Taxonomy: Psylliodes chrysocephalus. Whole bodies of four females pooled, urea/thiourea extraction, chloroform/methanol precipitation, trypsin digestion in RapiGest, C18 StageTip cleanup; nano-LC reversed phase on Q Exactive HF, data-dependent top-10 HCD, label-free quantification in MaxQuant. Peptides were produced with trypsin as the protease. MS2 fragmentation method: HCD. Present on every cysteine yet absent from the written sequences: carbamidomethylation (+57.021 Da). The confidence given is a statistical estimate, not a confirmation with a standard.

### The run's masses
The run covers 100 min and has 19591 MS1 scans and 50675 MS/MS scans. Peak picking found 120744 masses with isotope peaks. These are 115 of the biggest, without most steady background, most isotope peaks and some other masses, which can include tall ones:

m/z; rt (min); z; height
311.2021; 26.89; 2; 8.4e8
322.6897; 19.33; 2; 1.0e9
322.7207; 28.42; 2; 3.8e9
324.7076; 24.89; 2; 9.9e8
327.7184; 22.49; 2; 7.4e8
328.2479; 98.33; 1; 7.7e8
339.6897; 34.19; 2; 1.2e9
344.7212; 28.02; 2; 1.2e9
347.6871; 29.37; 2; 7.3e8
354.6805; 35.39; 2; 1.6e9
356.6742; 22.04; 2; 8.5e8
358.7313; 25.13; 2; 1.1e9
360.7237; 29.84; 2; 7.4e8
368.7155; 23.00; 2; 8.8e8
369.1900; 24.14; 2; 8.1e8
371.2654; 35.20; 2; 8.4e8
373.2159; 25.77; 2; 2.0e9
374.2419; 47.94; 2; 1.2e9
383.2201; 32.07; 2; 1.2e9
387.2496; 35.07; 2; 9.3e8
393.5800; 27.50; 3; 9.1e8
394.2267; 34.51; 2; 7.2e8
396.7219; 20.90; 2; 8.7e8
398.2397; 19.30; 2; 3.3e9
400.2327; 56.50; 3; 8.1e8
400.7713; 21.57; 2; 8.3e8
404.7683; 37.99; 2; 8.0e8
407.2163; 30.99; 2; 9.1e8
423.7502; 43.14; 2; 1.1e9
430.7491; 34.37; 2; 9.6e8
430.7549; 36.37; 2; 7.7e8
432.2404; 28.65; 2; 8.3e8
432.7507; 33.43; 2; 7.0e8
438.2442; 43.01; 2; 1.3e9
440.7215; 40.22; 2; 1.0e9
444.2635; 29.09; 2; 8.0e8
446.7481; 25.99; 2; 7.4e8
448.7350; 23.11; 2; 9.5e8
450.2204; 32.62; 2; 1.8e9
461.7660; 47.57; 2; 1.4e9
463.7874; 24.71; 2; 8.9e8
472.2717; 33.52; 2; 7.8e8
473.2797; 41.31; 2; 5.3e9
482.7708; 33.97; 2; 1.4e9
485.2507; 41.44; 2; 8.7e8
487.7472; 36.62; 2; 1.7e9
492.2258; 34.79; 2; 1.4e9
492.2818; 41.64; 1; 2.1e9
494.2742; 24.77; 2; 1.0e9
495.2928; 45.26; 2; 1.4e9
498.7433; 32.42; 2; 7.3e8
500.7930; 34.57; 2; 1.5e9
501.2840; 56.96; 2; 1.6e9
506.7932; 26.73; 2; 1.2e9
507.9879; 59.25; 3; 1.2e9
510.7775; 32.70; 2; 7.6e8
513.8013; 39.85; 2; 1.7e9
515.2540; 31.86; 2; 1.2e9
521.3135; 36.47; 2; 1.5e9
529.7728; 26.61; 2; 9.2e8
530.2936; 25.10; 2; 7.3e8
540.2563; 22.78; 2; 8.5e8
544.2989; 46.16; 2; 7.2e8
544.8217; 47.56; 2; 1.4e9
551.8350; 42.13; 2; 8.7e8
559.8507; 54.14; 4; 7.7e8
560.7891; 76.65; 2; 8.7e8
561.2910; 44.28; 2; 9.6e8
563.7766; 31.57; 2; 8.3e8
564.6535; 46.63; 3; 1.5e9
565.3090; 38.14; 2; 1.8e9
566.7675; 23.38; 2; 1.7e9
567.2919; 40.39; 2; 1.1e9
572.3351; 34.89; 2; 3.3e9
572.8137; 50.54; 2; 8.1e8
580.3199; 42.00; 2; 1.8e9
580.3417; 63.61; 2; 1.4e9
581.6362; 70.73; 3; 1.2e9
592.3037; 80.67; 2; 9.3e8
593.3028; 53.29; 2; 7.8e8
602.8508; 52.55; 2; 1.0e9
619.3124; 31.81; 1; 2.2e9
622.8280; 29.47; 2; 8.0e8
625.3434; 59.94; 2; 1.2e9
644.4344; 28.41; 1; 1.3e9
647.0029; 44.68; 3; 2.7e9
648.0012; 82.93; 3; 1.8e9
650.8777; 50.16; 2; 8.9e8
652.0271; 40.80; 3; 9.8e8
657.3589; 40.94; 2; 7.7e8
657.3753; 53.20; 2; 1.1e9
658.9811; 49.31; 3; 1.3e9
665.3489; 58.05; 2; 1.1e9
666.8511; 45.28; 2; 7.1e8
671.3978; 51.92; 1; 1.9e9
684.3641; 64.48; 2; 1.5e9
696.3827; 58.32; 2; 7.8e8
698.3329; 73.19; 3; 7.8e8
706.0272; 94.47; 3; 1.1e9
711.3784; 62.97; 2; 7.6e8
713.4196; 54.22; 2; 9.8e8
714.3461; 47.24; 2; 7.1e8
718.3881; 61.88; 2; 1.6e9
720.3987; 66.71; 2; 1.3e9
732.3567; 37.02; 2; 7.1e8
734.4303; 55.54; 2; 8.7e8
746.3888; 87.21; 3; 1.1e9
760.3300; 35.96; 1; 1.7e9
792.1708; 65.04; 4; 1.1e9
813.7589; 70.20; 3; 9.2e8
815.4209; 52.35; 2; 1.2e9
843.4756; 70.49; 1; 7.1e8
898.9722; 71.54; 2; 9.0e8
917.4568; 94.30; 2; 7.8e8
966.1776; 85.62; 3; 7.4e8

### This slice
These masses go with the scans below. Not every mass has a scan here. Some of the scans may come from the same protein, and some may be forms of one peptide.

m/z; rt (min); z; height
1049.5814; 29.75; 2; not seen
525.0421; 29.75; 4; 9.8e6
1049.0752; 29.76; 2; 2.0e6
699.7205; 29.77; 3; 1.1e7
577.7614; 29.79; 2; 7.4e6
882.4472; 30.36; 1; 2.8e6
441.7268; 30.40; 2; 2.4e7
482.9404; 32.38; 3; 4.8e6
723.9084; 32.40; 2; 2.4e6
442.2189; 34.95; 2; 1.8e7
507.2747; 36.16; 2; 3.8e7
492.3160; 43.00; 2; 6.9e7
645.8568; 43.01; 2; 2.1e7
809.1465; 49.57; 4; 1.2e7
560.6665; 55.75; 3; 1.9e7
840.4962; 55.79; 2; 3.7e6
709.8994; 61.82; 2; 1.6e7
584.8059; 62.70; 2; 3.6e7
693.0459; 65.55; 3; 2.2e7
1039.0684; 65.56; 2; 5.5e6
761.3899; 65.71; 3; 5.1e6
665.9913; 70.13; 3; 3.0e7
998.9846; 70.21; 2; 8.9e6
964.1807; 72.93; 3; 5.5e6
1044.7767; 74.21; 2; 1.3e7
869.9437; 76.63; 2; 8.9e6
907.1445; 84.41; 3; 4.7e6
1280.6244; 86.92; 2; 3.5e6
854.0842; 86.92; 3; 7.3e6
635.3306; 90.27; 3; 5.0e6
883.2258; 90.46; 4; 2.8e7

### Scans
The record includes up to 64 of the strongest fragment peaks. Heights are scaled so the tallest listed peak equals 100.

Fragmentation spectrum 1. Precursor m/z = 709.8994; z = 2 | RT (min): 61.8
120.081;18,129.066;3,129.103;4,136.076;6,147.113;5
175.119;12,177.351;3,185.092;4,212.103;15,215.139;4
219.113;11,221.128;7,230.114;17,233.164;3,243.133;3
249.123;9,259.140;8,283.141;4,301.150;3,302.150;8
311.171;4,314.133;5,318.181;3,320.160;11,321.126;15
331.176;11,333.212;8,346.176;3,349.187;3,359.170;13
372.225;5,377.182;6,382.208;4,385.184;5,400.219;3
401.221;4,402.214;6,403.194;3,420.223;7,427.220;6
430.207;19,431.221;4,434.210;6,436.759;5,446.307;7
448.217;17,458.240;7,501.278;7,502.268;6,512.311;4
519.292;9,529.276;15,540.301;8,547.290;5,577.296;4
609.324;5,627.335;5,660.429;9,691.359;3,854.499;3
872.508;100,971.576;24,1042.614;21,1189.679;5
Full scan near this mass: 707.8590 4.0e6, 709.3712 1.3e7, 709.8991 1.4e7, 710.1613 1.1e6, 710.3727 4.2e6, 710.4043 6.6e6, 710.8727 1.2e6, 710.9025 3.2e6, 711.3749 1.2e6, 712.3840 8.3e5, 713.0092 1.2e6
Ion assignments:
Imm-F: 120.081
b2: 129.066
y1-H2O: 129.103
y1: 147.113
b3-H2O: 212.103
internal-TI: 215.139
internal-FA: 219.113
internal-TF-CO: 221.128
b3: 230.114
internal-TF: 249.123
internal-ATF-H2O: 302.150
internal-PDT: 314.133
internal-FAV: 318.181
internal-ATF: 320.160
y3: 333.212
a4: 349.187
b4-H2O: 359.170
b4: 377.182
a5: 420.223
internal-PDTI: 427.220
b5-H2O: 430.207
y8 2+: 436.759
b5: 448.217
a6: 519.292
b6-H2O: 529.276
internal-PDTIL: 540.301
b6: 547.290
internal-PDTILS: 627.335
y6: 660.429
y8-H2O: 854.499
y8: 872.508
y9: 971.576
y10: 1042.614
y11: 1189.679
Sequence: GATFAVPDTILSVK
Reliability: almost certain
From: Basement membrane-specific heparan sulfate proteoglycan core protein (PSYICH_LOCUS13547, A0A9P0D2X8)

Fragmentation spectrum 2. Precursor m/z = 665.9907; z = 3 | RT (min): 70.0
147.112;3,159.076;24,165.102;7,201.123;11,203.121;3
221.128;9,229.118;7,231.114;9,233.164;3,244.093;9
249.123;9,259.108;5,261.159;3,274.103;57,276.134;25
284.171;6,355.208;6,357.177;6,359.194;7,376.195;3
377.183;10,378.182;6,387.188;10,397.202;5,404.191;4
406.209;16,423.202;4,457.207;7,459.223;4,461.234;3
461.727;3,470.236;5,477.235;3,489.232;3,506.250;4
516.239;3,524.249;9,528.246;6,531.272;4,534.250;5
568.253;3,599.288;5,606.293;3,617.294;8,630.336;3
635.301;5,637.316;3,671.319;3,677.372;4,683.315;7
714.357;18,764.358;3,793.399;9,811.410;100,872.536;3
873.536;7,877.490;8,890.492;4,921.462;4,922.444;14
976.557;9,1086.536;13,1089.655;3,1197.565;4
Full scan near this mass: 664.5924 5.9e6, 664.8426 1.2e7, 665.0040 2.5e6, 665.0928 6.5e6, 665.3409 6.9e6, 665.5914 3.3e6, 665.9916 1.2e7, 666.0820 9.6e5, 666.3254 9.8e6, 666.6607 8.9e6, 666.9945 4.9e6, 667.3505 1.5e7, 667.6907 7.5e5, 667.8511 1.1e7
Ion assignments:
y1: 147.112
b2: 159.076
internal-DL-CO: 201.123
internal-FT-CO: 221.128
internal-DL: 229.118
internal-FT-H2O: 231.114
internal-LF-CO: 233.164
internal-FT: 249.123
internal-LF: 261.159
b3: 274.103
internal-FQ: 276.134
y2: 284.171
y3: 355.208
a4: 359.194
internal-TFQ: 377.183
b4: 387.188
y7-H2O 2+: 397.202
internal-QFQ: 404.191
y7 2+: 406.209
internal-FQF: 423.202
internal-PPFD: 457.207
y8-H2O 2+: 461.234
y8-NH3 2+: 461.727
y4: 470.236
internal-DLFT: 477.235
b5-H2O: 516.239
internal-FTFQ: 524.249
internal-PPFDA: 528.246
b5: 534.250
internal-PFDAH: 568.253
y5-H2O: 599.288
b6: 635.301
y6: 714.357
b7-H2O: 764.358
y7-H2O: 793.399
y7: 811.410
y8-H2O: 921.462
y8-NH3: 922.444
y9: 1086.536
y10-NH3: 1197.565
Sequence: SADLFTFQFQPPFDAHK
Reliability: almost certain
From: Basement membrane-specific heparan sulfate proteoglycan core protein (PSYICH_LOCUS13547, A0A9P0D2X8)

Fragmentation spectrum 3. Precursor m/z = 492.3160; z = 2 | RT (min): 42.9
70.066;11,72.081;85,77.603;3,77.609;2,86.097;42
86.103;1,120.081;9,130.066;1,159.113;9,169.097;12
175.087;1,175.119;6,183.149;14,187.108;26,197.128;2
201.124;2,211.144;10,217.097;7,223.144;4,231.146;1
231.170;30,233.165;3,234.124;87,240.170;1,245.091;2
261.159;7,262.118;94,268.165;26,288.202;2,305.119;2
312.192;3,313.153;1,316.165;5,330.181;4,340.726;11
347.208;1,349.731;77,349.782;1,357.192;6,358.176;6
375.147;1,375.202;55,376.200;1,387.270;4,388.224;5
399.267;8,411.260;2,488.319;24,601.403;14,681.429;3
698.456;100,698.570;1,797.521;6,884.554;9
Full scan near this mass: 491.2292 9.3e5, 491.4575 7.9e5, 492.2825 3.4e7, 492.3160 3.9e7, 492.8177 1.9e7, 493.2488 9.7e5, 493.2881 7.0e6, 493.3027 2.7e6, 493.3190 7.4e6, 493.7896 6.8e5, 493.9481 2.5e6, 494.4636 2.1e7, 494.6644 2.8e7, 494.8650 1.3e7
Ion assignments:
Imm-P: 70.066
Imm-V: 72.081
Imm-L/I: 86.097
a2: 159.113
b2-H2O: 169.097
y1: 175.119
internal-PL-CO: 183.149
b2: 187.108
internal-VP: 197.128
internal-TV: 201.124
internal-PL: 211.144
b3-H2O: 268.165
y2: 288.202
internal-PLT: 312.192
y6-H2O 2+: 340.726
y6 2+: 349.731
y3: 387.270
y7 2+: 399.267
internal-VPLT: 411.260
y4: 488.319
y5: 601.403
y6-NH3: 681.429
y6: 698.456
y7: 797.521
y8: 884.554
Sequence: VSVPLTVIR
Reliability: almost certain
From: Basement membrane-specific heparan sulfate proteoglycan core protein (PSYICH_LOCUS13547, A0A9P0D2X8)

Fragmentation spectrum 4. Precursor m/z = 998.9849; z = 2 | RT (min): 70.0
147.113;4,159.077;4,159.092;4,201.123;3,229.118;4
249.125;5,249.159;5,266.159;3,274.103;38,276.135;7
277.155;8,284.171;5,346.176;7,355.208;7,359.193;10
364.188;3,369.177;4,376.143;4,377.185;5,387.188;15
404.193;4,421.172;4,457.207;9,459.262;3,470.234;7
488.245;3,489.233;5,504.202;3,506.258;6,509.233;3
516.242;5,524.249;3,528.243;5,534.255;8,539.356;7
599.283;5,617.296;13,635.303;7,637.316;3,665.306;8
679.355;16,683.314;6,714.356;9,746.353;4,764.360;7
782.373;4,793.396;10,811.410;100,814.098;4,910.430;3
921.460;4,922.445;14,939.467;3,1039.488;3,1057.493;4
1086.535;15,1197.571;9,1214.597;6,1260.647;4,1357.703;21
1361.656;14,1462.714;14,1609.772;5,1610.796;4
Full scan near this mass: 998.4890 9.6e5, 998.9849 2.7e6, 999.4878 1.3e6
Ion assignments:
y1: 147.113
b2: 159.077
internal-DL-CO: 201.123
internal-DL: 229.118
internal-FT: 249.125
y2-H2O: 266.159
b3: 274.103
internal-FQ: 276.135
y2: 284.171
y3: 355.208
a4: 359.193
b4-H2O: 369.177
b4: 387.188
internal-QFQ: 404.193
internal-PPFD: 457.207
y4: 470.234
a5: 506.258
b5-H2O: 516.242
internal-FTFQ: 524.249
internal-PPFDA: 528.243
b5: 534.255
y5: 617.296
b6: 635.303
internal-PPFDAH: 665.306
y6: 714.356
b7-H2O: 764.360
b7: 782.373
y7-H2O: 793.396
y7: 811.410
b8: 910.430
y8-H2O: 921.460
y8-NH3: 922.445
y8: 939.467
b9-H2O: 1039.488
b9: 1057.493
y9: 1086.535
y10-NH3: 1197.571
y10: 1214.597
y11: 1361.656
y12: 1462.714
y13: 1609.772
Sequence: SADLFTFQFQPPFDAHK selected as M+1
Reliability: almost certain
From: Basement membrane-specific heparan sulfate proteoglycan core protein (PSYICH_LOCUS13547, A0A9P0D2X8)

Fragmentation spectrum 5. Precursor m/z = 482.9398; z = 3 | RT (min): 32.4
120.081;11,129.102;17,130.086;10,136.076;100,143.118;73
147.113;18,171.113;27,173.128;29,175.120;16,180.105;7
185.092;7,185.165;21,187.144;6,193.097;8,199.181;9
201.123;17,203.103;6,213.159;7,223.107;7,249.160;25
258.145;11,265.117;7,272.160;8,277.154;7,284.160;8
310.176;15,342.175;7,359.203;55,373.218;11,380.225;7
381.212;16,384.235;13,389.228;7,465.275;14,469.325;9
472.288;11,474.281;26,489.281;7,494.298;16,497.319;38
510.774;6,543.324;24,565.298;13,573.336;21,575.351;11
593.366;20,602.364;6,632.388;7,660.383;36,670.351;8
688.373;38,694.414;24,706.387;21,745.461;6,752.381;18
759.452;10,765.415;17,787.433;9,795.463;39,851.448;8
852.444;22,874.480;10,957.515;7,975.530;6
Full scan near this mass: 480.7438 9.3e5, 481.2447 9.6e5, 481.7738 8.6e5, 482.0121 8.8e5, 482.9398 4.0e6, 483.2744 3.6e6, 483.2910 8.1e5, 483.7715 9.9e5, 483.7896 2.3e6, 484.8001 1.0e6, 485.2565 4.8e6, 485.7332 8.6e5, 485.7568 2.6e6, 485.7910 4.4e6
Ion assignments:
b2-NH3 2+: 120.081
Imm-Y: 136.076
y1: 175.120
y3 2+: 180.105
b4 2+: 249.160
y3-NH3: 342.175
y3: 359.203
b6 2+: 380.225
b3: 384.235
a4: 469.325
y4: 472.288
b4: 497.319
y5: 573.336
a5: 632.388
b5: 660.383
y6-H2O: 670.351
b6: 759.452
y7: 787.433
b7: 874.480
b8-H2O: 957.515
b8: 975.530
Sequence: RVQLYVDTLPSR
Reliability: almost certain
From: Basement membrane-specific heparan sulfate proteoglycan core protein (PSYICH_LOCUS13547, A0A9P0D2X8)
Probably mixed in: GLTTVIAYK/2 at m/z 483.29, with y1 147.113, b2 171.113, b3 272.160, y2 310.176, y3 381.212, y4 494.298, y5 593.366, y6 694.414, y7 795.463

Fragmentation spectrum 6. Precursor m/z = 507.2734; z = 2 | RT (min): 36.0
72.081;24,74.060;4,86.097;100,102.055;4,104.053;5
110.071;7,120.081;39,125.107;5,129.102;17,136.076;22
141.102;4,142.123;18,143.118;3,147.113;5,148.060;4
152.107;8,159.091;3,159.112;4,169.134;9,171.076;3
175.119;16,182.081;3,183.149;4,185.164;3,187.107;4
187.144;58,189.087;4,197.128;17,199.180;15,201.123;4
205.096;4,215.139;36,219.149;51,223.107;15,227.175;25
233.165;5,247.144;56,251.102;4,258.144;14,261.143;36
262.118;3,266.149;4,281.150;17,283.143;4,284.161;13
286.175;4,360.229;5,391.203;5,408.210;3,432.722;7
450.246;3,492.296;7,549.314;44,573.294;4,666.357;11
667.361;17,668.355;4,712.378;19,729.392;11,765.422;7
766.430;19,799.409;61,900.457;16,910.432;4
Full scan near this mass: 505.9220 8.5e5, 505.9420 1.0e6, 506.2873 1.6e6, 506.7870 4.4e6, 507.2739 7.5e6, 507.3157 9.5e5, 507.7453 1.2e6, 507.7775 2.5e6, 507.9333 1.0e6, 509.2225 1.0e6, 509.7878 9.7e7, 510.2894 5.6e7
Ion assignments:
Imm-T: 74.060
Imm-L/I: 86.097
Imm-F: 120.081
Imm-Y: 136.076
internal-TS-H2O: 171.076
y1: 175.119
a2: 187.144
internal-TS: 189.087
b2-H2O: 197.128
internal-GF: 205.096
b2: 215.139
internal-SY-CO: 223.107
internal-SY: 251.102
internal-GGF: 262.118
b3-H2O: 284.161
y7-H2O 2+: 391.203
y4: 492.296
y5: 549.314
y6: 712.378
y7: 799.409
y8: 900.457
Sequence: LTSYGGFLR
Reliability: almost certain
From: Basement membrane-specific heparan sulfate proteoglycan core protein (PSYICH_LOCUS13547, A0A9P0D2X8)

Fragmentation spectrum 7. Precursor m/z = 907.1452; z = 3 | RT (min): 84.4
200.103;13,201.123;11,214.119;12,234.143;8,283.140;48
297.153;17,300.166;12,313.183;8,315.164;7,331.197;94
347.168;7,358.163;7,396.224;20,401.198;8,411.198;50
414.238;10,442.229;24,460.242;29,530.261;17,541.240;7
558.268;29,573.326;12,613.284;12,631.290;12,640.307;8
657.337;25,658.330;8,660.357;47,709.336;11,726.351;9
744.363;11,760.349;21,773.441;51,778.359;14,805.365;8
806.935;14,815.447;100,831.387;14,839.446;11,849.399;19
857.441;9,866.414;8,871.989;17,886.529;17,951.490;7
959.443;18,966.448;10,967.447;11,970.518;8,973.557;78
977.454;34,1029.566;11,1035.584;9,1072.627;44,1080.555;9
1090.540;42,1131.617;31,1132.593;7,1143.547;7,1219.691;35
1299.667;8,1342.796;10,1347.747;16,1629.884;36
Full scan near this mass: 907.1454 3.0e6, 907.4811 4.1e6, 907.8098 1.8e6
Ion assignments:
internal-AQ: 200.103
internal-SI: 201.123
y2: 234.143
internal-PGQ: 283.140
y3-H2O: 313.183
y3: 331.197
internal-FAQ: 347.168
internal-LDE: 358.163
internal-QIPG: 396.224
b4: 401.198
internal-PGQQ: 411.198
y4-H2O: 442.229
y4: 460.242
internal-PGQQF: 558.268
y5: 573.326
b6-H2O: 613.284
b6: 631.290
internal-PGQQFV: 657.337
y6: 660.357
b7-H2O: 760.349
y7: 773.441
b7: 778.359
y15-NH3 2+: 806.935
y15 2+: 815.447
b8-H2O: 831.387
b8: 849.399
y16 2+: 871.989
y8: 886.529
b9-H2O: 959.443
y9: 973.557
b9: 977.454
y10: 1072.627
b10: 1090.540
y11: 1219.691
y12: 1347.747
y15: 1629.884
Sequence: TALDETFAQIPGQQFVSIISIEPSK
Reliability: almost certain
From: Basement membrane-specific heparan sulfate proteoglycan core protein (PSYICH_LOCUS13547, A0A9P0D2X8)

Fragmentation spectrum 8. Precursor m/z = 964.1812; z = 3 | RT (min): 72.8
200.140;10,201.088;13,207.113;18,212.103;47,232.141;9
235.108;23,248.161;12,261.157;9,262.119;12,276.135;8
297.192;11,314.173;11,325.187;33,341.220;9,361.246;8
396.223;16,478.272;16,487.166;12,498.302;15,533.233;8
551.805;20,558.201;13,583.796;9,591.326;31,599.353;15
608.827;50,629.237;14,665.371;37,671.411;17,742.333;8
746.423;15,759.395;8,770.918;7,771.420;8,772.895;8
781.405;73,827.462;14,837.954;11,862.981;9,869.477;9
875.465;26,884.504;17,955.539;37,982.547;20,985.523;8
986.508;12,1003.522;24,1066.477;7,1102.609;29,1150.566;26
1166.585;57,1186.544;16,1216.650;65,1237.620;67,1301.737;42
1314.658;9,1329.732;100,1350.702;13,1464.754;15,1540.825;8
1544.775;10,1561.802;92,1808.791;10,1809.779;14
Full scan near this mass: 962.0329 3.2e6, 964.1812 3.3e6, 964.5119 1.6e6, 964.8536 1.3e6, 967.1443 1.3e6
Ion assignments:
a2: 207.113
internal-PN: 212.103
b2: 235.108
y2: 248.161
internal-FN: 262.119
internal-NLP: 325.187
y3: 361.246
internal-PNIA: 396.223
b9 2+: 478.272
y4: 498.302
b10 2+: 551.805
y9 2+: 583.796
b5: 591.326
y5: 599.353
b11 2+: 608.827
b12 2+: 665.371
y6: 746.423
b14 2+: 770.918
b14 2+ isotope: 771.420
y13-NH3 2+: 772.895
y13 2+: 781.405
b15 2+: 827.462
y14 2+: 837.954
b16 2+: 862.981
y7: 875.465
b8: 884.504
b9: 955.539
y8: 1003.522
b10: 1102.609
y9: 1166.585
b11: 1216.650
y10: 1237.620
a12: 1301.737
b12: 1329.732
y11: 1350.702
y12: 1464.754
b14: 1540.825
y13-NH3: 1544.775
y13: 1561.802
Sequence: YALSRPPVAFNLPNIAYQEFTHLTK
Reliability: almost certain
From: Basement membrane-specific heparan sulfate proteoglycan core protein (PSYICH_LOCUS13547, A0A9P0D2X8)

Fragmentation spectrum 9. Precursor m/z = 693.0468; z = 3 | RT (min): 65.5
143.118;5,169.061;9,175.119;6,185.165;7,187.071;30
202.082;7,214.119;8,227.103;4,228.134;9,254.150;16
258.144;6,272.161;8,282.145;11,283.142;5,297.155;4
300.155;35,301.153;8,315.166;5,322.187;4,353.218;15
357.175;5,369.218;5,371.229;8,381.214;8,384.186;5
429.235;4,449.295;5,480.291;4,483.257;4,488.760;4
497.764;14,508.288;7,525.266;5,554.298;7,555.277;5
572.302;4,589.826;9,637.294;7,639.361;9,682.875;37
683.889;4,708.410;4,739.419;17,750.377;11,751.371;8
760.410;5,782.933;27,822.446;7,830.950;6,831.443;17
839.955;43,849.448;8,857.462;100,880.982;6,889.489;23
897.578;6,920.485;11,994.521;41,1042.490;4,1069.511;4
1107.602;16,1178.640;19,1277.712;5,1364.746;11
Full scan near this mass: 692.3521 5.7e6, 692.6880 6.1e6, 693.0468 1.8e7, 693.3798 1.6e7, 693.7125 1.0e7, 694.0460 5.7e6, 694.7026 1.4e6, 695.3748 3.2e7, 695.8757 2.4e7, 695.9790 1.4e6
Ion assignments:
b2-H2O: 169.061
y1: 175.119
b2: 187.071
internal-NS: 202.082
internal-VN: 214.119
internal-SVA: 258.144
a3: 272.161
b3-H2O: 282.145
internal-VNS-H2O: 283.142
internal-NSI-H2O: 297.155
b3: 300.155
internal-VNS: 301.153
internal-NSI: 315.166
internal-ALH: 322.187
internal-ISVA: 371.229
b4-H2O: 381.214
internal-PTAN: 384.186
y7 2+: 429.235
y8-H2O 2+: 488.760
y8 2+: 497.764
y10 2+: 589.826
y11 2+: 639.361
y12 2+: 682.875
y13 2+: 739.419
y6: 760.410
y14 2+: 782.933
y15-H2O 2+: 830.950
y15-NH3 2+: 831.443
y15 2+: 839.955
y7: 857.462
y16-NH3 2+: 880.982
y16 2+: 889.489
y8: 994.521
y9: 1107.602
y10: 1178.640
y11: 1277.712
y12: 1364.746
Sequence: EGIVNSISVALHPTANWLR
Reliability: almost certain
From: Basement membrane-specific heparan sulfate proteoglycan core protein (PSYICH_LOCUS13547, A0A9P0D2X8)

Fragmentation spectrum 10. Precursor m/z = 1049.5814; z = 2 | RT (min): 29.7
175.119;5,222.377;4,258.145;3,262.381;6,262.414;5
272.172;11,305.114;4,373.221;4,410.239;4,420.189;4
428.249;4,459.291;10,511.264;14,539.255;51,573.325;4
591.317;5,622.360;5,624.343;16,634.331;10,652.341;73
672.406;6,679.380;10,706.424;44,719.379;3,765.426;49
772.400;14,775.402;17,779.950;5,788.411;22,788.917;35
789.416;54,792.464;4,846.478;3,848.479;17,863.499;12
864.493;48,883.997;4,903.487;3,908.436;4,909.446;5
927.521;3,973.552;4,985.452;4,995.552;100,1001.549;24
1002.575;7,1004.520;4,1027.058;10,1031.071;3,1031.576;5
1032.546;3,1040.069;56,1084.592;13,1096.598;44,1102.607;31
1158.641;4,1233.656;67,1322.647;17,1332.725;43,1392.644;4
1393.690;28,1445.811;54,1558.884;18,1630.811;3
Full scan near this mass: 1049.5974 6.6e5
Ion assignments:
y1: 175.119
y2: 272.172
y3: 373.221
a6: 511.264
b6: 539.255
a7: 624.343
b7-H2O: 634.331
b7: 652.341
y6: 672.406
b8: 765.426
y14 2+: 779.950
b9-H2O: 846.478
y15 2+: 848.479
b9: 864.493
y16 2+: 883.997
y17 2+: 927.521
a10: 973.552
y9: 995.552
b10: 1001.549
parent-H2O 2+: 1040.069
b11-H2O: 1084.592
y10: 1096.598
b11: 1102.607
y11: 1233.656
y12: 1332.725
y13: 1445.811
y14: 1558.884
Sequence: ATASAHIIVHTPPEVTVTPR selected as M+1
Reliability: almost certain
From: Basement membrane-specific heparan sulfate proteoglycan core protein (PSYICH_LOCUS13547, A0A9P0D2X8)

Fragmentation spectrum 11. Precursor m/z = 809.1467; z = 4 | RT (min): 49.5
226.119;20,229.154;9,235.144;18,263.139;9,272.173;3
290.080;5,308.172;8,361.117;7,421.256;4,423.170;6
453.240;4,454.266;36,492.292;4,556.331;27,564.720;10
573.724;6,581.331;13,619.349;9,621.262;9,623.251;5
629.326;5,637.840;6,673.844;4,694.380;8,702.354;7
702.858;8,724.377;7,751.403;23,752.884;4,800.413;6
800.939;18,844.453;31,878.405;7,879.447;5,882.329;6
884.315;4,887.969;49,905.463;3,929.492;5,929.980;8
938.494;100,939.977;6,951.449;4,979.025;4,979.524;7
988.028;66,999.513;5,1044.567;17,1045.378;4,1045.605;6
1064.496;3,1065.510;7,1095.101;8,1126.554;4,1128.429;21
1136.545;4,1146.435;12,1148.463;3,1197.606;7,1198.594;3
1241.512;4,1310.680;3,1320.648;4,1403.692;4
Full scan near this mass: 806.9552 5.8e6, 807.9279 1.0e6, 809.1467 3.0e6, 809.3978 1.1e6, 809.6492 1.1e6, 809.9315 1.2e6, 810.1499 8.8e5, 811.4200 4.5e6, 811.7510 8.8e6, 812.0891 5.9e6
Ion assignments:
a2: 235.144
b2: 263.139
y2: 272.173
internal-CE: 290.080
internal-CEA: 361.117
b3: 423.170
y7 2+: 453.240
y4: 556.331
b5: 623.251
y11-NH3 2+: 629.326
y11 2+: 637.840
y12 2+: 694.380
y13 2+: 751.403
y14 2+: 800.939
y15 2+: 844.453
y16-NH3 2+: 879.447
b8: 882.329
y16 2+: 887.969
y7: 905.463
y17-H2O 2+: 929.492
y17-NH3 2+: 929.980
y17 2+: 938.494
y18-H2O 2+: 979.025
y18-NH3 2+: 979.524
y18 2+: 988.028
y19 2+: 1044.567
y20 2+: 1095.101
b10-H2O: 1128.429
b10: 1146.435
b11-H2O: 1241.512
Sequence: YVCEASDGYTIVTSSVNLNVGVPHDQRPR
Reliability: almost certain
From: Basement membrane-specific heparan sulfate proteoglycan core protein (PSYICH_LOCUS13547, A0A9P0D2X8)

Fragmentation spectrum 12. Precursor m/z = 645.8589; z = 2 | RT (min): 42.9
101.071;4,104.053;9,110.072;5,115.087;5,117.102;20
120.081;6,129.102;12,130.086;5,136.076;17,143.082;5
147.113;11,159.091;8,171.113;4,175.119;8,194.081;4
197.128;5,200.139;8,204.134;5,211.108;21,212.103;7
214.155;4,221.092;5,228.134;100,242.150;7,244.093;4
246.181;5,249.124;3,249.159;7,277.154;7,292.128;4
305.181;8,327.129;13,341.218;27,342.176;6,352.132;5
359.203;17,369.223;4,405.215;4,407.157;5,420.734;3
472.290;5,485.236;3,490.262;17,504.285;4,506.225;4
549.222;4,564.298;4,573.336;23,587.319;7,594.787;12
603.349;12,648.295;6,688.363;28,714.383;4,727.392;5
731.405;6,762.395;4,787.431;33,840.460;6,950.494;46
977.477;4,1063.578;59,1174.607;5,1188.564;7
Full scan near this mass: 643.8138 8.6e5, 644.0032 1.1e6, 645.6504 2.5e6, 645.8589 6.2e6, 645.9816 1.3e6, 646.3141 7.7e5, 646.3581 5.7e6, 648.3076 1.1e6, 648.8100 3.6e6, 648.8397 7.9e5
Relative to scan 5, the neutral mass is about 156.09 Da lighter. Shared peaks include scan 5's y1, y3, y4, y5 and y7. Shifted by that mass: that scan's b3 to 228.134 (b2 here), b4 to 341.218 (b3 here), b5 to 504.285 (b4 here), b6 to 603.349 (b5 here).
Ion assignments:
Imm-Q: 101.071
Imm-Y: 136.076
y1: 175.119
a2: 200.139
b2-NH3: 211.108
b2: 228.134
internal-LY-CO: 249.159
internal-LY: 277.154
b3: 341.218
y3-NH3: 342.176
y3: 359.203
internal-QLY: 405.215
y4: 472.290
b4: 504.285
y5: 573.336
y10-H2O 2+: 587.319
b5: 603.349
y6: 688.363
y7: 787.431
y8: 950.494
y9: 1063.578
y10-NH3: 1174.607
Sequence: VQLYVDTLPSR
Reliability: almost certain
From: Basement membrane-specific heparan sulfate proteoglycan core protein (PSYICH_LOCUS13547, A0A9P0D2X8)
Probably mixed in: AAVDAGYVPNDMQIGQTGK/3 at m/z 645.65, with b2 143.082, y1 147.113, y2 204.134, b3 242.150, y3 305.181, b6 485.236, y5 490.262, b7 648.295, y7 731.405, y9 977.477, y11 1188.564

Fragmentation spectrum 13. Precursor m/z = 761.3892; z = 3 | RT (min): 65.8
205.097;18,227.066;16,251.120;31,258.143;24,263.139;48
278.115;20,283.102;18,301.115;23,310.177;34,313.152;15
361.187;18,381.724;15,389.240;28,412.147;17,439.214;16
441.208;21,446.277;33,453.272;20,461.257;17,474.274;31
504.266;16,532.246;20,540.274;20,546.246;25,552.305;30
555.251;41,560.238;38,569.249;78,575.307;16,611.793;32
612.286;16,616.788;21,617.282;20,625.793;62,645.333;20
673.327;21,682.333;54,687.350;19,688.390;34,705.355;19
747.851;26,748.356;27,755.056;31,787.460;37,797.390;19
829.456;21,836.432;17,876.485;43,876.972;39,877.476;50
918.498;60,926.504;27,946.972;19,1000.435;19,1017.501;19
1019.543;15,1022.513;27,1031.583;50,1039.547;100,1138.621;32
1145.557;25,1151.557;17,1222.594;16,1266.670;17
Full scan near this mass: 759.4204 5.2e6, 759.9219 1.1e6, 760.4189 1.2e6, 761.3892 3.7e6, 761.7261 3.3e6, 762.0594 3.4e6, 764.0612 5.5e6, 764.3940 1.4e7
Ion assignments:
b2-H2O: 227.066
y2-H2O: 258.143
internal-DGQ: 301.115
y3: 389.240
b4-H2O: 412.147
y4: 504.266
b10 2+: 569.249
y5: 575.307
b11-H2O 2+: 616.788
b11-NH3 2+: 617.282
b11 2+: 625.793
b12-H2O 2+: 673.327
b12 2+: 682.333
y6: 688.390
b13 2+: 747.851
b13 2+ isotope: 748.356
parent-H2O 3+: 755.056
y7: 787.460
b14 2+: 797.390
y15 2+: 876.972
y15 2+ isotope: 877.476
y8: 918.498
y16 2+: 926.504
b17 2+: 946.972
b9: 1000.435
y9: 1031.583
Sequence: EDGQVADREHLLMVLADLEK selected as M+1
Reliability: almost certain
From: Basement membrane-specific heparan sulfate proteoglycan core protein (PSYICH_LOCUS13547, A0A9P0D2X8)

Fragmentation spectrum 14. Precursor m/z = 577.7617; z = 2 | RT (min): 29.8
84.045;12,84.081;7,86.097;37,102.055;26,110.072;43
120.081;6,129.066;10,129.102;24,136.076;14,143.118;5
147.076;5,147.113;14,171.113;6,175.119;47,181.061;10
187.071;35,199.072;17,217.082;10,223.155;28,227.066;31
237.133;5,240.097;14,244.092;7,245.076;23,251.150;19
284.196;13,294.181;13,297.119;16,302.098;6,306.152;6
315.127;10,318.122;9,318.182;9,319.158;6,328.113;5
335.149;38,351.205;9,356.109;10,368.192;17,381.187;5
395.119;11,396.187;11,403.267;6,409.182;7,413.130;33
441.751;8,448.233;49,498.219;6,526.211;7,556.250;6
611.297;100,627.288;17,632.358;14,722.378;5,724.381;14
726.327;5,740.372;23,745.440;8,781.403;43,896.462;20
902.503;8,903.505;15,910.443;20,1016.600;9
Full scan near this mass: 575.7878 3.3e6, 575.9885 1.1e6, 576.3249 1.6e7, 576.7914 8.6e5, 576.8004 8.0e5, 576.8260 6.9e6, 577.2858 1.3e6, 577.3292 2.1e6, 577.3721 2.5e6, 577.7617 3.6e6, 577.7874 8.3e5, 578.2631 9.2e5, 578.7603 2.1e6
Ion assignments:
Imm-E-H2O: 84.045
Imm-L/I: 86.097
a1: 102.055
Imm-Y: 136.076
internal-GL-CO: 143.118
internal-GL: 171.113
y1: 175.119
internal-EG: 187.071
a2: 217.082
b2-H2O: 227.066
b2: 245.076
internal-DEG: 302.098
y4 2+: 306.152
y2-NH3: 318.122
y2: 335.149
b3-H2O: 356.109
b4-H2O: 413.130
y3: 448.233
b5-H2O: 526.211
y4: 611.297
y5: 724.381
y6: 781.403
y7: 910.443
Sequence: EDEGLYICR
Reliability: almost certain
From: Basement membrane-specific heparan sulfate proteoglycan core protein (PSYICH_LOCUS13547, A0A9P0D2X8)

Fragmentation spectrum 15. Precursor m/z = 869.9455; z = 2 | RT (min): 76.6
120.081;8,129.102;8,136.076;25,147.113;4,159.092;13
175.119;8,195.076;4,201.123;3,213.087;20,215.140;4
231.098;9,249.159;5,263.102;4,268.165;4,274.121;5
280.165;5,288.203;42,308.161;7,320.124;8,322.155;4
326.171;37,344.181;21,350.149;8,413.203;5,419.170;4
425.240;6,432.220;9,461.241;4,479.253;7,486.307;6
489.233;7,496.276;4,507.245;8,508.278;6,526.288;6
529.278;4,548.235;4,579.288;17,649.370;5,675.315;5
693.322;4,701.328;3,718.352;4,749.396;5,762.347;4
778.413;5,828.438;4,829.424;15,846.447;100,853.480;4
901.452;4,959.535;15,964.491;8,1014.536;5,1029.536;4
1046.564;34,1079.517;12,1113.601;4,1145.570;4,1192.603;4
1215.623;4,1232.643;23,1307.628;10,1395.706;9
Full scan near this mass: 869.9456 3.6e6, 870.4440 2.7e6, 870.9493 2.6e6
Ion assignments:
Imm-F: 120.081
y1-H2O: 129.102
Imm-Y: 136.076
y1: 147.113
Imm-W: 159.092
internal-SL: 201.123
b2-H2O: 213.087
internal-TL: 215.140
b2: 231.098
internal-LPG: 268.165
internal-YW-CO: 322.155
b3-H2O: 326.171
b3: 344.181
internal-YW: 350.149
y4: 432.220
a4: 479.253
b4-H2O: 489.233
b4: 507.245
internal-PGIFN: 529.278
y5: 579.288
b5-H2O: 675.315
b5: 693.322
y7: 749.396
b6-H2O: 762.347
y8-NH3: 829.424
y8: 846.447
y9: 959.535
y10-NH3: 1029.536
y10: 1046.564
y11-NH3: 1215.623
y11: 1232.643
y12: 1395.706
Sequence: ETLYWSLPGIFNGNK
Reliability: almost certain
From: Basement membrane-specific heparan sulfate proteoglycan core protein (PSYICH_LOCUS13547, A0A9P0D2X8)

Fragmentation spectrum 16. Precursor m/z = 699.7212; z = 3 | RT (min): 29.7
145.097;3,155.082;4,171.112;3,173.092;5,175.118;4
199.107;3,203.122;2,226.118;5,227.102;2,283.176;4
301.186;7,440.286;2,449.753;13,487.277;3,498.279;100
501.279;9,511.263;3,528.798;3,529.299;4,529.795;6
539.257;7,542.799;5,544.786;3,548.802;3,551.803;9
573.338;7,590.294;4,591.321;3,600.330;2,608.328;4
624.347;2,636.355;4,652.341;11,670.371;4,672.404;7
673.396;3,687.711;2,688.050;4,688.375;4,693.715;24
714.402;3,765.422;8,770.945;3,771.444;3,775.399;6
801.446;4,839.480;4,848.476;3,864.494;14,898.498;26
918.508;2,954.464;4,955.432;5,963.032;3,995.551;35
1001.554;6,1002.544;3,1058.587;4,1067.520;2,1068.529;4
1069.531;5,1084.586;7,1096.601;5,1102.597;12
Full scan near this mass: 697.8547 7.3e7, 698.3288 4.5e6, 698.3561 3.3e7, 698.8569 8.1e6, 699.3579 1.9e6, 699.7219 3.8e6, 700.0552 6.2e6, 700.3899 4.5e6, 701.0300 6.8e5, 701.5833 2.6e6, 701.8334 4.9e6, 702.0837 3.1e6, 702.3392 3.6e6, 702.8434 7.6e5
Ion assignments:
a2: 145.097
b2-H2O: 155.082
internal-TP-CO: 171.112
b2: 173.092
y1: 175.118
internal-TP: 199.107
b3-H2O: 226.118
internal-PE: 227.102
y8 2+: 449.753
y9 2+: 498.279
b10 2+: 501.279
a6: 511.263
b6: 539.257
b11-H2O 2+: 542.799
y10 2+: 548.802
b11 2+: 551.803
y5: 573.338
b12-H2O 2+: 591.321
b12 2+: 600.330
y11-H2O 2+: 608.328
a7: 624.347
b7: 652.341
y6: 672.404
parent-H2O 3+: 693.715
y13-H2O 2+: 714.402
b8: 765.422
y14-H2O 2+: 770.945
y14-NH3 2+: 771.444
y7: 801.446
y15-H2O 2+: 839.480
y15 2+: 848.476
b9: 864.494
y8: 898.498
y17-H2O 2+: 918.508
y18 2+: 963.032
y9: 995.551
b10: 1001.554
b11-H2O: 1084.586
y10: 1096.601
b11: 1102.597
Sequence: ATASAHIIVHTPPEVTVTPR
Reliability: almost certain
From: Basement membrane-specific heparan sulfate proteoglycan core protein (PSYICH_LOCUS13547, A0A9P0D2X8)

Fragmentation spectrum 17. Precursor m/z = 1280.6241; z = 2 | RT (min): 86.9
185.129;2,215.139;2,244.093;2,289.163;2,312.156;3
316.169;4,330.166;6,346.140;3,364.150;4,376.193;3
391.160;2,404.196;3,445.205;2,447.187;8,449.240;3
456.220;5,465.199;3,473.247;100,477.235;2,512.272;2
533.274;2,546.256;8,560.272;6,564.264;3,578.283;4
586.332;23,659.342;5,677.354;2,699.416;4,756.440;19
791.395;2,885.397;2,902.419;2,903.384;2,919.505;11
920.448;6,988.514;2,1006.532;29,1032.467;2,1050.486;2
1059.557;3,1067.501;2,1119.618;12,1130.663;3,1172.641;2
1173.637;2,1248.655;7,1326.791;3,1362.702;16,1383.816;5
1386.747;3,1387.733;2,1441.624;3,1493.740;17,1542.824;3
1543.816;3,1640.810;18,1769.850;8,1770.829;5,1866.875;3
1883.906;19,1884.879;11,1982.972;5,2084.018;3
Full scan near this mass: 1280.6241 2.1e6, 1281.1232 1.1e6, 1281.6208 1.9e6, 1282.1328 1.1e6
Ion assignments:
b2: 215.139
internal-NE: 244.093
y2: 289.163
b3-H2O: 312.156
b3: 330.166
internal-TDF-H2O: 346.140
internal-TDF: 364.150
y3: 376.193
internal-NEF: 391.160
a4: 449.240
y4-NH3: 456.220
internal-TDFT: 465.199
y4: 473.247
b4: 477.235
b5-H2O: 560.272
b5: 578.283
y5: 586.332
b6-H2O: 659.342
b6: 677.354
y6: 699.416
y7: 756.440
b7: 791.395
b8-H2O: 902.419
y8: 919.505
b8: 920.448
y9-H2O: 988.514
y9: 1006.532
b9-NH3: 1050.486
b9: 1067.501
y10: 1119.618
y11: 1248.655
y12: 1362.702
b12: 1441.624
y13: 1493.740
y14: 1640.810
y15: 1769.850
y16-NH3: 1866.875
y16: 1883.906
y17: 1982.972
y18: 2084.018
Sequence: ITDFTVNEFMNEISYGLLPSNR
Reliability: almost certain
From: Basement membrane-specific heparan sulfate proteoglycan core protein (PSYICH_LOCUS13547, A0A9P0D2X8)

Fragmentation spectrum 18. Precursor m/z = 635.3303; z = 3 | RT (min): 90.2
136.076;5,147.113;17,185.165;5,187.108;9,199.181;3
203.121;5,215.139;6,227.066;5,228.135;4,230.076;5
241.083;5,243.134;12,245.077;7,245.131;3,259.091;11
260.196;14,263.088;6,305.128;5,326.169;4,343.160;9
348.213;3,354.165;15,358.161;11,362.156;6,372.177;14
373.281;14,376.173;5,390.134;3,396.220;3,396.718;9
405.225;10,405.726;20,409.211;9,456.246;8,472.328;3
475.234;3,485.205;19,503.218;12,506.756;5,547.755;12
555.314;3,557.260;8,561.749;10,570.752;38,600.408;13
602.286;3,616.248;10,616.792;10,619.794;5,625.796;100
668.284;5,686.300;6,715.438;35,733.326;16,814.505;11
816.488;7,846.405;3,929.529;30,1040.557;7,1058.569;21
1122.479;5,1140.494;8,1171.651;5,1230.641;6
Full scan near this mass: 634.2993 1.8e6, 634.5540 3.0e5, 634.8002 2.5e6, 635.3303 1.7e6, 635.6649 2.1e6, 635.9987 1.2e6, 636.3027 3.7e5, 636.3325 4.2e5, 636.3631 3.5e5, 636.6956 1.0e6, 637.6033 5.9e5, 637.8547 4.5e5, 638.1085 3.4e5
Ion assignments:
y1: 147.113
b2-H2O: 241.083
b2: 259.091
y2: 260.196
internal-DNI: 343.160
b3-H2O: 354.165
internal-LED: 358.161
internal-MMV: 362.156
b3: 372.177
y3: 373.281
internal-IMM: 376.173
internal-DNIL: 456.246
b4-H2O: 485.205
b4: 503.218
y5: 600.408
b5-H2O: 616.248
y6: 715.438
b6: 733.326
y7: 814.505
b7: 846.405
y8: 929.529
y9-H2O: 1040.557
y9: 1058.569
y10: 1171.651
Sequence: EEIMMVLEDVDNILLK
Reliability: almost certain
From: Basement membrane-specific heparan sulfate proteoglycan core protein (PSYICH_LOCUS13547, A0A9P0D2X8)

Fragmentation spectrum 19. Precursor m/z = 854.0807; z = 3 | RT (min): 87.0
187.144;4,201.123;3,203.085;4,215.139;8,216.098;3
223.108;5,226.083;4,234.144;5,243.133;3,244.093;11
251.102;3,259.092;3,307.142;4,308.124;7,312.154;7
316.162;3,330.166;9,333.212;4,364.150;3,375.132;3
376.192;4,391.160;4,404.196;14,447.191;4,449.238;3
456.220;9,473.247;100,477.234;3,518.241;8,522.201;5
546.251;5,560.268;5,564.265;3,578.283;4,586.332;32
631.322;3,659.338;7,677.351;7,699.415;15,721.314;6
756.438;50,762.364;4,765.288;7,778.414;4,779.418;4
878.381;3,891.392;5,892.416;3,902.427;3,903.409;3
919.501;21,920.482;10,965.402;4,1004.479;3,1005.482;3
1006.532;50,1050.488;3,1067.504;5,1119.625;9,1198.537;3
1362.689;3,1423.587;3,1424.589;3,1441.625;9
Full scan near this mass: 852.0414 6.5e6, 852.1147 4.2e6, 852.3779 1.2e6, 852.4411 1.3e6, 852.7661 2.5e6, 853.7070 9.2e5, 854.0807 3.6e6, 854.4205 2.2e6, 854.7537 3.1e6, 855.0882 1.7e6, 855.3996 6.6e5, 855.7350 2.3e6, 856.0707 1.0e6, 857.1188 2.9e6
The same neutral mass as scan 17, in a different charge state and at about the same time. Recurring here: scan 17's y4, y5, y6, y7, y8, y9, y10 and y12.
Ion assignments:
a2: 187.144
internal-TV: 201.123
b2: 215.139
internal-NE-CO: 216.098
internal-SY-CO: 223.108
internal-NE-H2O: 226.083
internal-EI: 243.133
internal-NE: 244.093
internal-SY: 251.102
internal-SYG: 308.124
b3-H2O: 312.154
b3: 330.166
internal-TDF: 364.150
internal-MNE: 375.132
y3: 376.192
internal-NEF: 391.160
a4: 449.238
y4-NH3: 456.220
y4: 473.247
b4: 477.234
internal-NEFM: 522.201
b5-H2O: 560.268
b5: 578.283
y5: 586.332
b6-H2O: 659.338
b6: 677.351
y6: 699.415
y7: 756.438
b8-H2O: 902.427
b8-NH3: 903.409
y8: 919.501
y9: 1006.532
b9-NH3: 1050.488
b9: 1067.504
y10: 1119.625
b10: 1198.537
y12: 1362.689
b12: 1441.625
Sequence: ITDFTVNEFMNEISYGLLPSNR
Reliability: almost certain
From: Basement membrane-specific heparan sulfate proteoglycan core protein (PSYICH_LOCUS13547, A0A9P0D2X8)

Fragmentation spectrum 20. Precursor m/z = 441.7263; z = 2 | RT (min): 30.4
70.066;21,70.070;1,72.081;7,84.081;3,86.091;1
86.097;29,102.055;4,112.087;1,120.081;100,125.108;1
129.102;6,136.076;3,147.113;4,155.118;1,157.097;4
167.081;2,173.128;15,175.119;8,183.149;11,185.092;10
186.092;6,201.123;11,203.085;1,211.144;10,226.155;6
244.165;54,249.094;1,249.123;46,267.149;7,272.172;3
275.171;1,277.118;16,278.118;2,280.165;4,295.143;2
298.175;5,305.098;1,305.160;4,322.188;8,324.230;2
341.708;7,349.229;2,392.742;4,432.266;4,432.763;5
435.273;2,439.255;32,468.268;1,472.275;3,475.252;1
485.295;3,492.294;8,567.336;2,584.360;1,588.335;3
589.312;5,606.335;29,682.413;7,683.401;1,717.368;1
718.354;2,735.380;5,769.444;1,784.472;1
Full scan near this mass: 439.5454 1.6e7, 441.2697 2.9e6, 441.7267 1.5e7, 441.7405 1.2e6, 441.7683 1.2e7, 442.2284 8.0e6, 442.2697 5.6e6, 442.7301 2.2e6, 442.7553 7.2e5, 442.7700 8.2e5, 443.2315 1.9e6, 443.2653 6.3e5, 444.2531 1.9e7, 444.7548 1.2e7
Ion assignments:
Imm-L/I: 86.097
Imm-E: 102.055
Imm-R-NH3: 112.087
Imm-F: 120.081
y1: 175.119
a2: 249.123
b2: 277.118
y2-NH3: 305.160
y2: 322.188
y3: 435.273
y4: 492.294
y5-NH3: 589.312
y5: 606.335
y6-H2O: 717.368
y6-NH3: 718.354
y6: 735.380
Sequence: FENGIFR
Reliability: almost certain
From: Basement membrane-specific heparan sulfate proteoglycan core protein (PSYICH_LOCUS13547, A0A9P0D2X8)
Probably mixed in: LSPILDPK/2 at m/z 441.77, with y1 147.113, b2 201.123, y2 244.165, b3 298.175, y4 472.275, y6 682.413, y7 769.444

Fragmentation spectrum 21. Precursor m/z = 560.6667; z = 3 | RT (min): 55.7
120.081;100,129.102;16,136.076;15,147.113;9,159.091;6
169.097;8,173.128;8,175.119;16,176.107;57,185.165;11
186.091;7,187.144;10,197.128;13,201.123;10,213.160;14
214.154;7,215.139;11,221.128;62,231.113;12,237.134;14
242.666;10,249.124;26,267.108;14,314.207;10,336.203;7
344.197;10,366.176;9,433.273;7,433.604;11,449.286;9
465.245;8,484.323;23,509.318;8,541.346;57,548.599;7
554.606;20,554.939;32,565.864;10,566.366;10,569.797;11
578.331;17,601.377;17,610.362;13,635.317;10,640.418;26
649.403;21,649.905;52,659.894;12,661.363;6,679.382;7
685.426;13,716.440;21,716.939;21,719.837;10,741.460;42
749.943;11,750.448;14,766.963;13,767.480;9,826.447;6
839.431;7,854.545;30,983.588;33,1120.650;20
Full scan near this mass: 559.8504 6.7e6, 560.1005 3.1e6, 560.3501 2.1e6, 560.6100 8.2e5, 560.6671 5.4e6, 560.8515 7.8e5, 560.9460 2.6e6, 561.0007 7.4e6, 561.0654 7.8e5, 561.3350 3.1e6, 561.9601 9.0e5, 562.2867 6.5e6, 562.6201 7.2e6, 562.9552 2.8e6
Ion assignments:
Imm-F: 120.081
internal-TV-CO: 173.128
y1: 175.119
internal-IV-CO: 185.165
internal-TI-CO: 187.144
internal-TI-H2O: 197.128
internal-TV: 201.123
internal-IV: 213.160
internal-TI: 215.139
a2: 221.128
b2-H2O: 231.113
internal-VH: 237.134
y4 2+: 242.666
b2: 249.124
internal-HE: 267.108
internal-TIV: 314.207
internal-VVH: 336.203
b3-H2O: 344.197
internal-VHE: 366.176
internal-IVVH: 449.286
internal-VVHE: 465.245
y4: 484.323
y5: 541.346
y11 2+: 610.362
y6: 640.418
y12 2+: 659.894
y13 2+: 716.440
y13 2+ isotope: 716.939
y7: 741.460
y14 2+: 766.963
b7: 826.447
y8: 854.545
y9: 983.588
y10: 1120.650
Sequence: FTIVVHEITVGPIVR
Reliability: almost certain
From: Basement membrane-specific heparan sulfate proteoglycan core protein (PSYICH_LOCUS13547, A0A9P0D2X8)

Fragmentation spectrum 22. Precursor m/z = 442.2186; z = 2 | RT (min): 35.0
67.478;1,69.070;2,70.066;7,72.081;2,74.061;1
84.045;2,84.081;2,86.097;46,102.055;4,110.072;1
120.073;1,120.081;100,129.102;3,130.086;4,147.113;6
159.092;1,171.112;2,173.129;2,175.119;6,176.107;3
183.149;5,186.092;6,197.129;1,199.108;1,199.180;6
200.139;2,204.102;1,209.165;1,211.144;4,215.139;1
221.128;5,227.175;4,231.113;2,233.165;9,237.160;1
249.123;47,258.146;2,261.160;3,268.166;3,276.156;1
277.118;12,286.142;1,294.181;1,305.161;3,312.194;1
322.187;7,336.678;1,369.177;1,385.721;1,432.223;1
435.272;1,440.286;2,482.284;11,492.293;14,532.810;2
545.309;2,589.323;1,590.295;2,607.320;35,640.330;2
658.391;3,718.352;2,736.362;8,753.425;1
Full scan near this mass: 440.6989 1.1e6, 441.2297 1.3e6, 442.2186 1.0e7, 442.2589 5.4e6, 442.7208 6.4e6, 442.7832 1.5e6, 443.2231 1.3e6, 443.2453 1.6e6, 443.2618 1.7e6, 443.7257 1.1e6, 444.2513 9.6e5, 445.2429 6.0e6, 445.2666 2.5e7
Relative to scan 20, this peptide measures about 0.98 Da heavier. Shared peaks include scan 20's b2, y1, y2, y3 and y4. Shifted by that mass: that scan's y5 to 607.320, y6 to 736.362.
Ion assignments:
Imm-E-H2O: 84.045
Imm-L/I: 86.097
Imm-E: 102.055
Imm-F: 120.081
internal-GI: 171.112
y1: 175.119
internal-IF-CO: 233.165
a2: 249.123
internal-IF: 261.160
b2: 277.118
y2-NH3: 305.161
y2: 322.187
y3: 435.272
y4: 492.293
y5-NH3: 590.295
y5: 607.320
y6-H2O: 718.352
y6: 736.362
Sequence: FEN[Deamidated]GIFR
Reliability: almost certain
From: Basement membrane-specific heparan sulfate proteoglycan core protein (PSYICH_LOCUS13547, A0A9P0D2X8)

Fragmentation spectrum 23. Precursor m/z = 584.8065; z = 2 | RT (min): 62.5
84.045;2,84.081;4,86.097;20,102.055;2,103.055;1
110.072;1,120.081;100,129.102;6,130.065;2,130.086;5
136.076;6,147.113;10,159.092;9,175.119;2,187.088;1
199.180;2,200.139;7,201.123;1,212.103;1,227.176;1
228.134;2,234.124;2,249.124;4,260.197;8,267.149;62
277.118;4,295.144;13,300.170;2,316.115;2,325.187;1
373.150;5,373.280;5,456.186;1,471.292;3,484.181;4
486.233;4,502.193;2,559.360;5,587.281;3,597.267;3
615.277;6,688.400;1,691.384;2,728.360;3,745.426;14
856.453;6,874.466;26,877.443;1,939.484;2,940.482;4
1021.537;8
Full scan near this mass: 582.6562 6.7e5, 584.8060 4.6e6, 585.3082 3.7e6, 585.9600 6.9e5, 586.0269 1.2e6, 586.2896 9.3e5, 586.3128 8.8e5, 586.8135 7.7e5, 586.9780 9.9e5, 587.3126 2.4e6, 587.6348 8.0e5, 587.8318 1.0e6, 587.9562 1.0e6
Ion assignments:
Imm-E-H2O: 84.045
Imm-K-NH3: 84.081
Imm-L/I: 86.097
Imm-E: 102.055
Imm-F: 120.081
y1-H2O: 129.102
y1-NH3: 130.086
y1: 147.113
Imm-W: 159.092
internal-LI-CO: 199.180
internal-LI: 227.176
internal-FE-CO: 249.124
y2: 260.197
a2: 267.149
internal-FE: 277.118
b2: 295.144
internal-WL: 300.170
internal-EGE: 316.115
internal-GEW: 373.150
y3: 373.280
internal-GEWL: 486.233
internal-EGEW: 502.193
y4: 559.360
y5: 688.400
y6: 745.426
y7-H2O: 856.453
y7: 874.466
y8: 1021.537
Sequence: FFEGEWLIK
Reliability: almost certain
From: Basement membrane-specific heparan sulfate proteoglycan core protein (PSYICH_LOCUS13547, A0A9P0D2X8)

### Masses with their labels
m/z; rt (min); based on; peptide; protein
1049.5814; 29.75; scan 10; ATASAHIIVHTPPEVTVTPR selected as M+1; Basement membrane-specific heparan sulfate proteoglycan core protein (A0A9P0D2X8)
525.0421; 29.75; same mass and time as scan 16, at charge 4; ATASAHIIVHTPPEVTVTPR; Basement membrane-specific heparan sulfate proteoglycan core protein (A0A9P0D2X8)
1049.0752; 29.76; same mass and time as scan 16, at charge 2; ATASAHIIVHTPPEVTVTPR; Basement membrane-specific heparan sulfate proteoglycan core protein (A0A9P0D2X8)
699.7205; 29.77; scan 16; ATASAHIIVHTPPEVTVTPR; Basement membrane-specific heparan sulfate proteoglycan core protein (A0A9P0D2X8)
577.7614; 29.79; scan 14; EDEGLYICR; Basement membrane-specific heparan sulfate proteoglycan core protein (A0A9P0D2X8)
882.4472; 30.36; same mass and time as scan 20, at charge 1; FENGIFR; Basement membrane-specific heparan sulfate proteoglycan core protein (A0A9P0D2X8)
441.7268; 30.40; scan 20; FENGIFR; Basement membrane-specific heparan sulfate proteoglycan core protein (A0A9P0D2X8)
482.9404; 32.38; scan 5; RVQLYVDTLPSR; Basement membrane-specific heparan sulfate proteoglycan core protein (A0A9P0D2X8)
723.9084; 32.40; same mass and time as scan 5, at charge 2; RVQLYVDTLPSR; Basement membrane-specific heparan sulfate proteoglycan core protein (A0A9P0D2X8)
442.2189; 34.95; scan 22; FEN[Deamidated]GIFR; Basement membrane-specific heparan sulfate proteoglycan core protein (A0A9P0D2X8)
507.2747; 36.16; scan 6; LTSYGGFLR; Basement membrane-specific heparan sulfate proteoglycan core protein (A0A9P0D2X8)
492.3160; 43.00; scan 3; VSVPLTVIR; Basement membrane-specific heparan sulfate proteoglycan core protein (A0A9P0D2X8)
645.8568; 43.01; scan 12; VQLYVDTLPSR; Basement membrane-specific heparan sulfate proteoglycan core protein (A0A9P0D2X8)
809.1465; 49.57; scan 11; YVCEASDGYTIVTSSVNLNVGVPHDQRPR; Basement membrane-specific heparan sulfate proteoglycan core protein (A0A9P0D2X8)
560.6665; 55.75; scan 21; FTIVVHEITVGPIVR; Basement membrane-specific heparan sulfate proteoglycan core protein (A0A9P0D2X8)
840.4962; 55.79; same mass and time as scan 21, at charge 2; FTIVVHEITVGPIVR; Basement membrane-specific heparan sulfate proteoglycan core protein (A0A9P0D2X8)
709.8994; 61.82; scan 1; GATFAVPDTILSVK; Basement membrane-specific heparan sulfate proteoglycan core protein (A0A9P0D2X8)
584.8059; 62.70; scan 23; FFEGEWLIK; Basement membrane-specific heparan sulfate proteoglycan core protein (A0A9P0D2X8)
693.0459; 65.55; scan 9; EGIVNSISVALHPTANWLR; Basement membrane-specific heparan sulfate proteoglycan core protein (A0A9P0D2X8)
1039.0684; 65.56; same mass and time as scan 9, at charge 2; EGIVNSISVALHPTANWLR; Basement membrane-specific heparan sulfate proteoglycan core protein (A0A9P0D2X8)
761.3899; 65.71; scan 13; EDGQVADREHLLMVLADLEK selected as M+1; Basement membrane-specific heparan sulfate proteoglycan core protein (A0A9P0D2X8)
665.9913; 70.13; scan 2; SADLFTFQFQPPFDAHK; Basement membrane-specific heparan sulfate proteoglycan core protein (A0A9P0D2X8)
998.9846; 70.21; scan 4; SADLFTFQFQPPFDAHK selected as M+1; Basement membrane-specific heparan sulfate proteoglycan core protein (A0A9P0D2X8)
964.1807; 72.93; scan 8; YALSRPPVAFNLPNIAYQEFTHLTK; Basement membrane-specific heparan sulfate proteoglycan core protein (A0A9P0D2X8)
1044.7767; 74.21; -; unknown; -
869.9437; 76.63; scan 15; ETLYWSLPGIFNGNK; Basement membrane-specific heparan sulfate proteoglycan core protein (A0A9P0D2X8)
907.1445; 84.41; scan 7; TALDETFAQIPGQQFVSIISIEPSK; Basement membrane-specific heparan sulfate proteoglycan core protein (A0A9P0D2X8)
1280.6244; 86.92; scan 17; ITDFTVNEFMNEISYGLLPSNR; Basement membrane-specific heparan sulfate proteoglycan core protein (A0A9P0D2X8)
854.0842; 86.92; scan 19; ITDFTVNEFMNEISYGLLPSNR; Basement membrane-specific heparan sulfate proteoglycan core protein (A0A9P0D2X8)
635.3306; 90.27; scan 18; EEIMMVLEDVDNILLK; Basement membrane-specific heparan sulfate proteoglycan core protein (A0A9P0D2X8)
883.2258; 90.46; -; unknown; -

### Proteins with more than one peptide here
- Scans 1, 2, 3, 4, 5, 6, 7, 8, 9, 10, 11, 12, 13, 14, 15, 16, 17, 18, 19, 20, 21, 22 and 23: 19 peptides of Basement membrane-specific heparan sulfate proteoglycan core protein (PSYICH_LOCUS13547, A0A9P0D2X8). These scans cover residues 313-337, 1187-1195, 1406-1419, 1453-1469, 1588-1596, 1608-1623, 1902-1910, 1970-1989, 2207-2243, 2290-2308, 2532-2560, 2606-2612, 2639-2653, 2912-2931, 2968-3001 and 3012-3023 of its 4245 residues.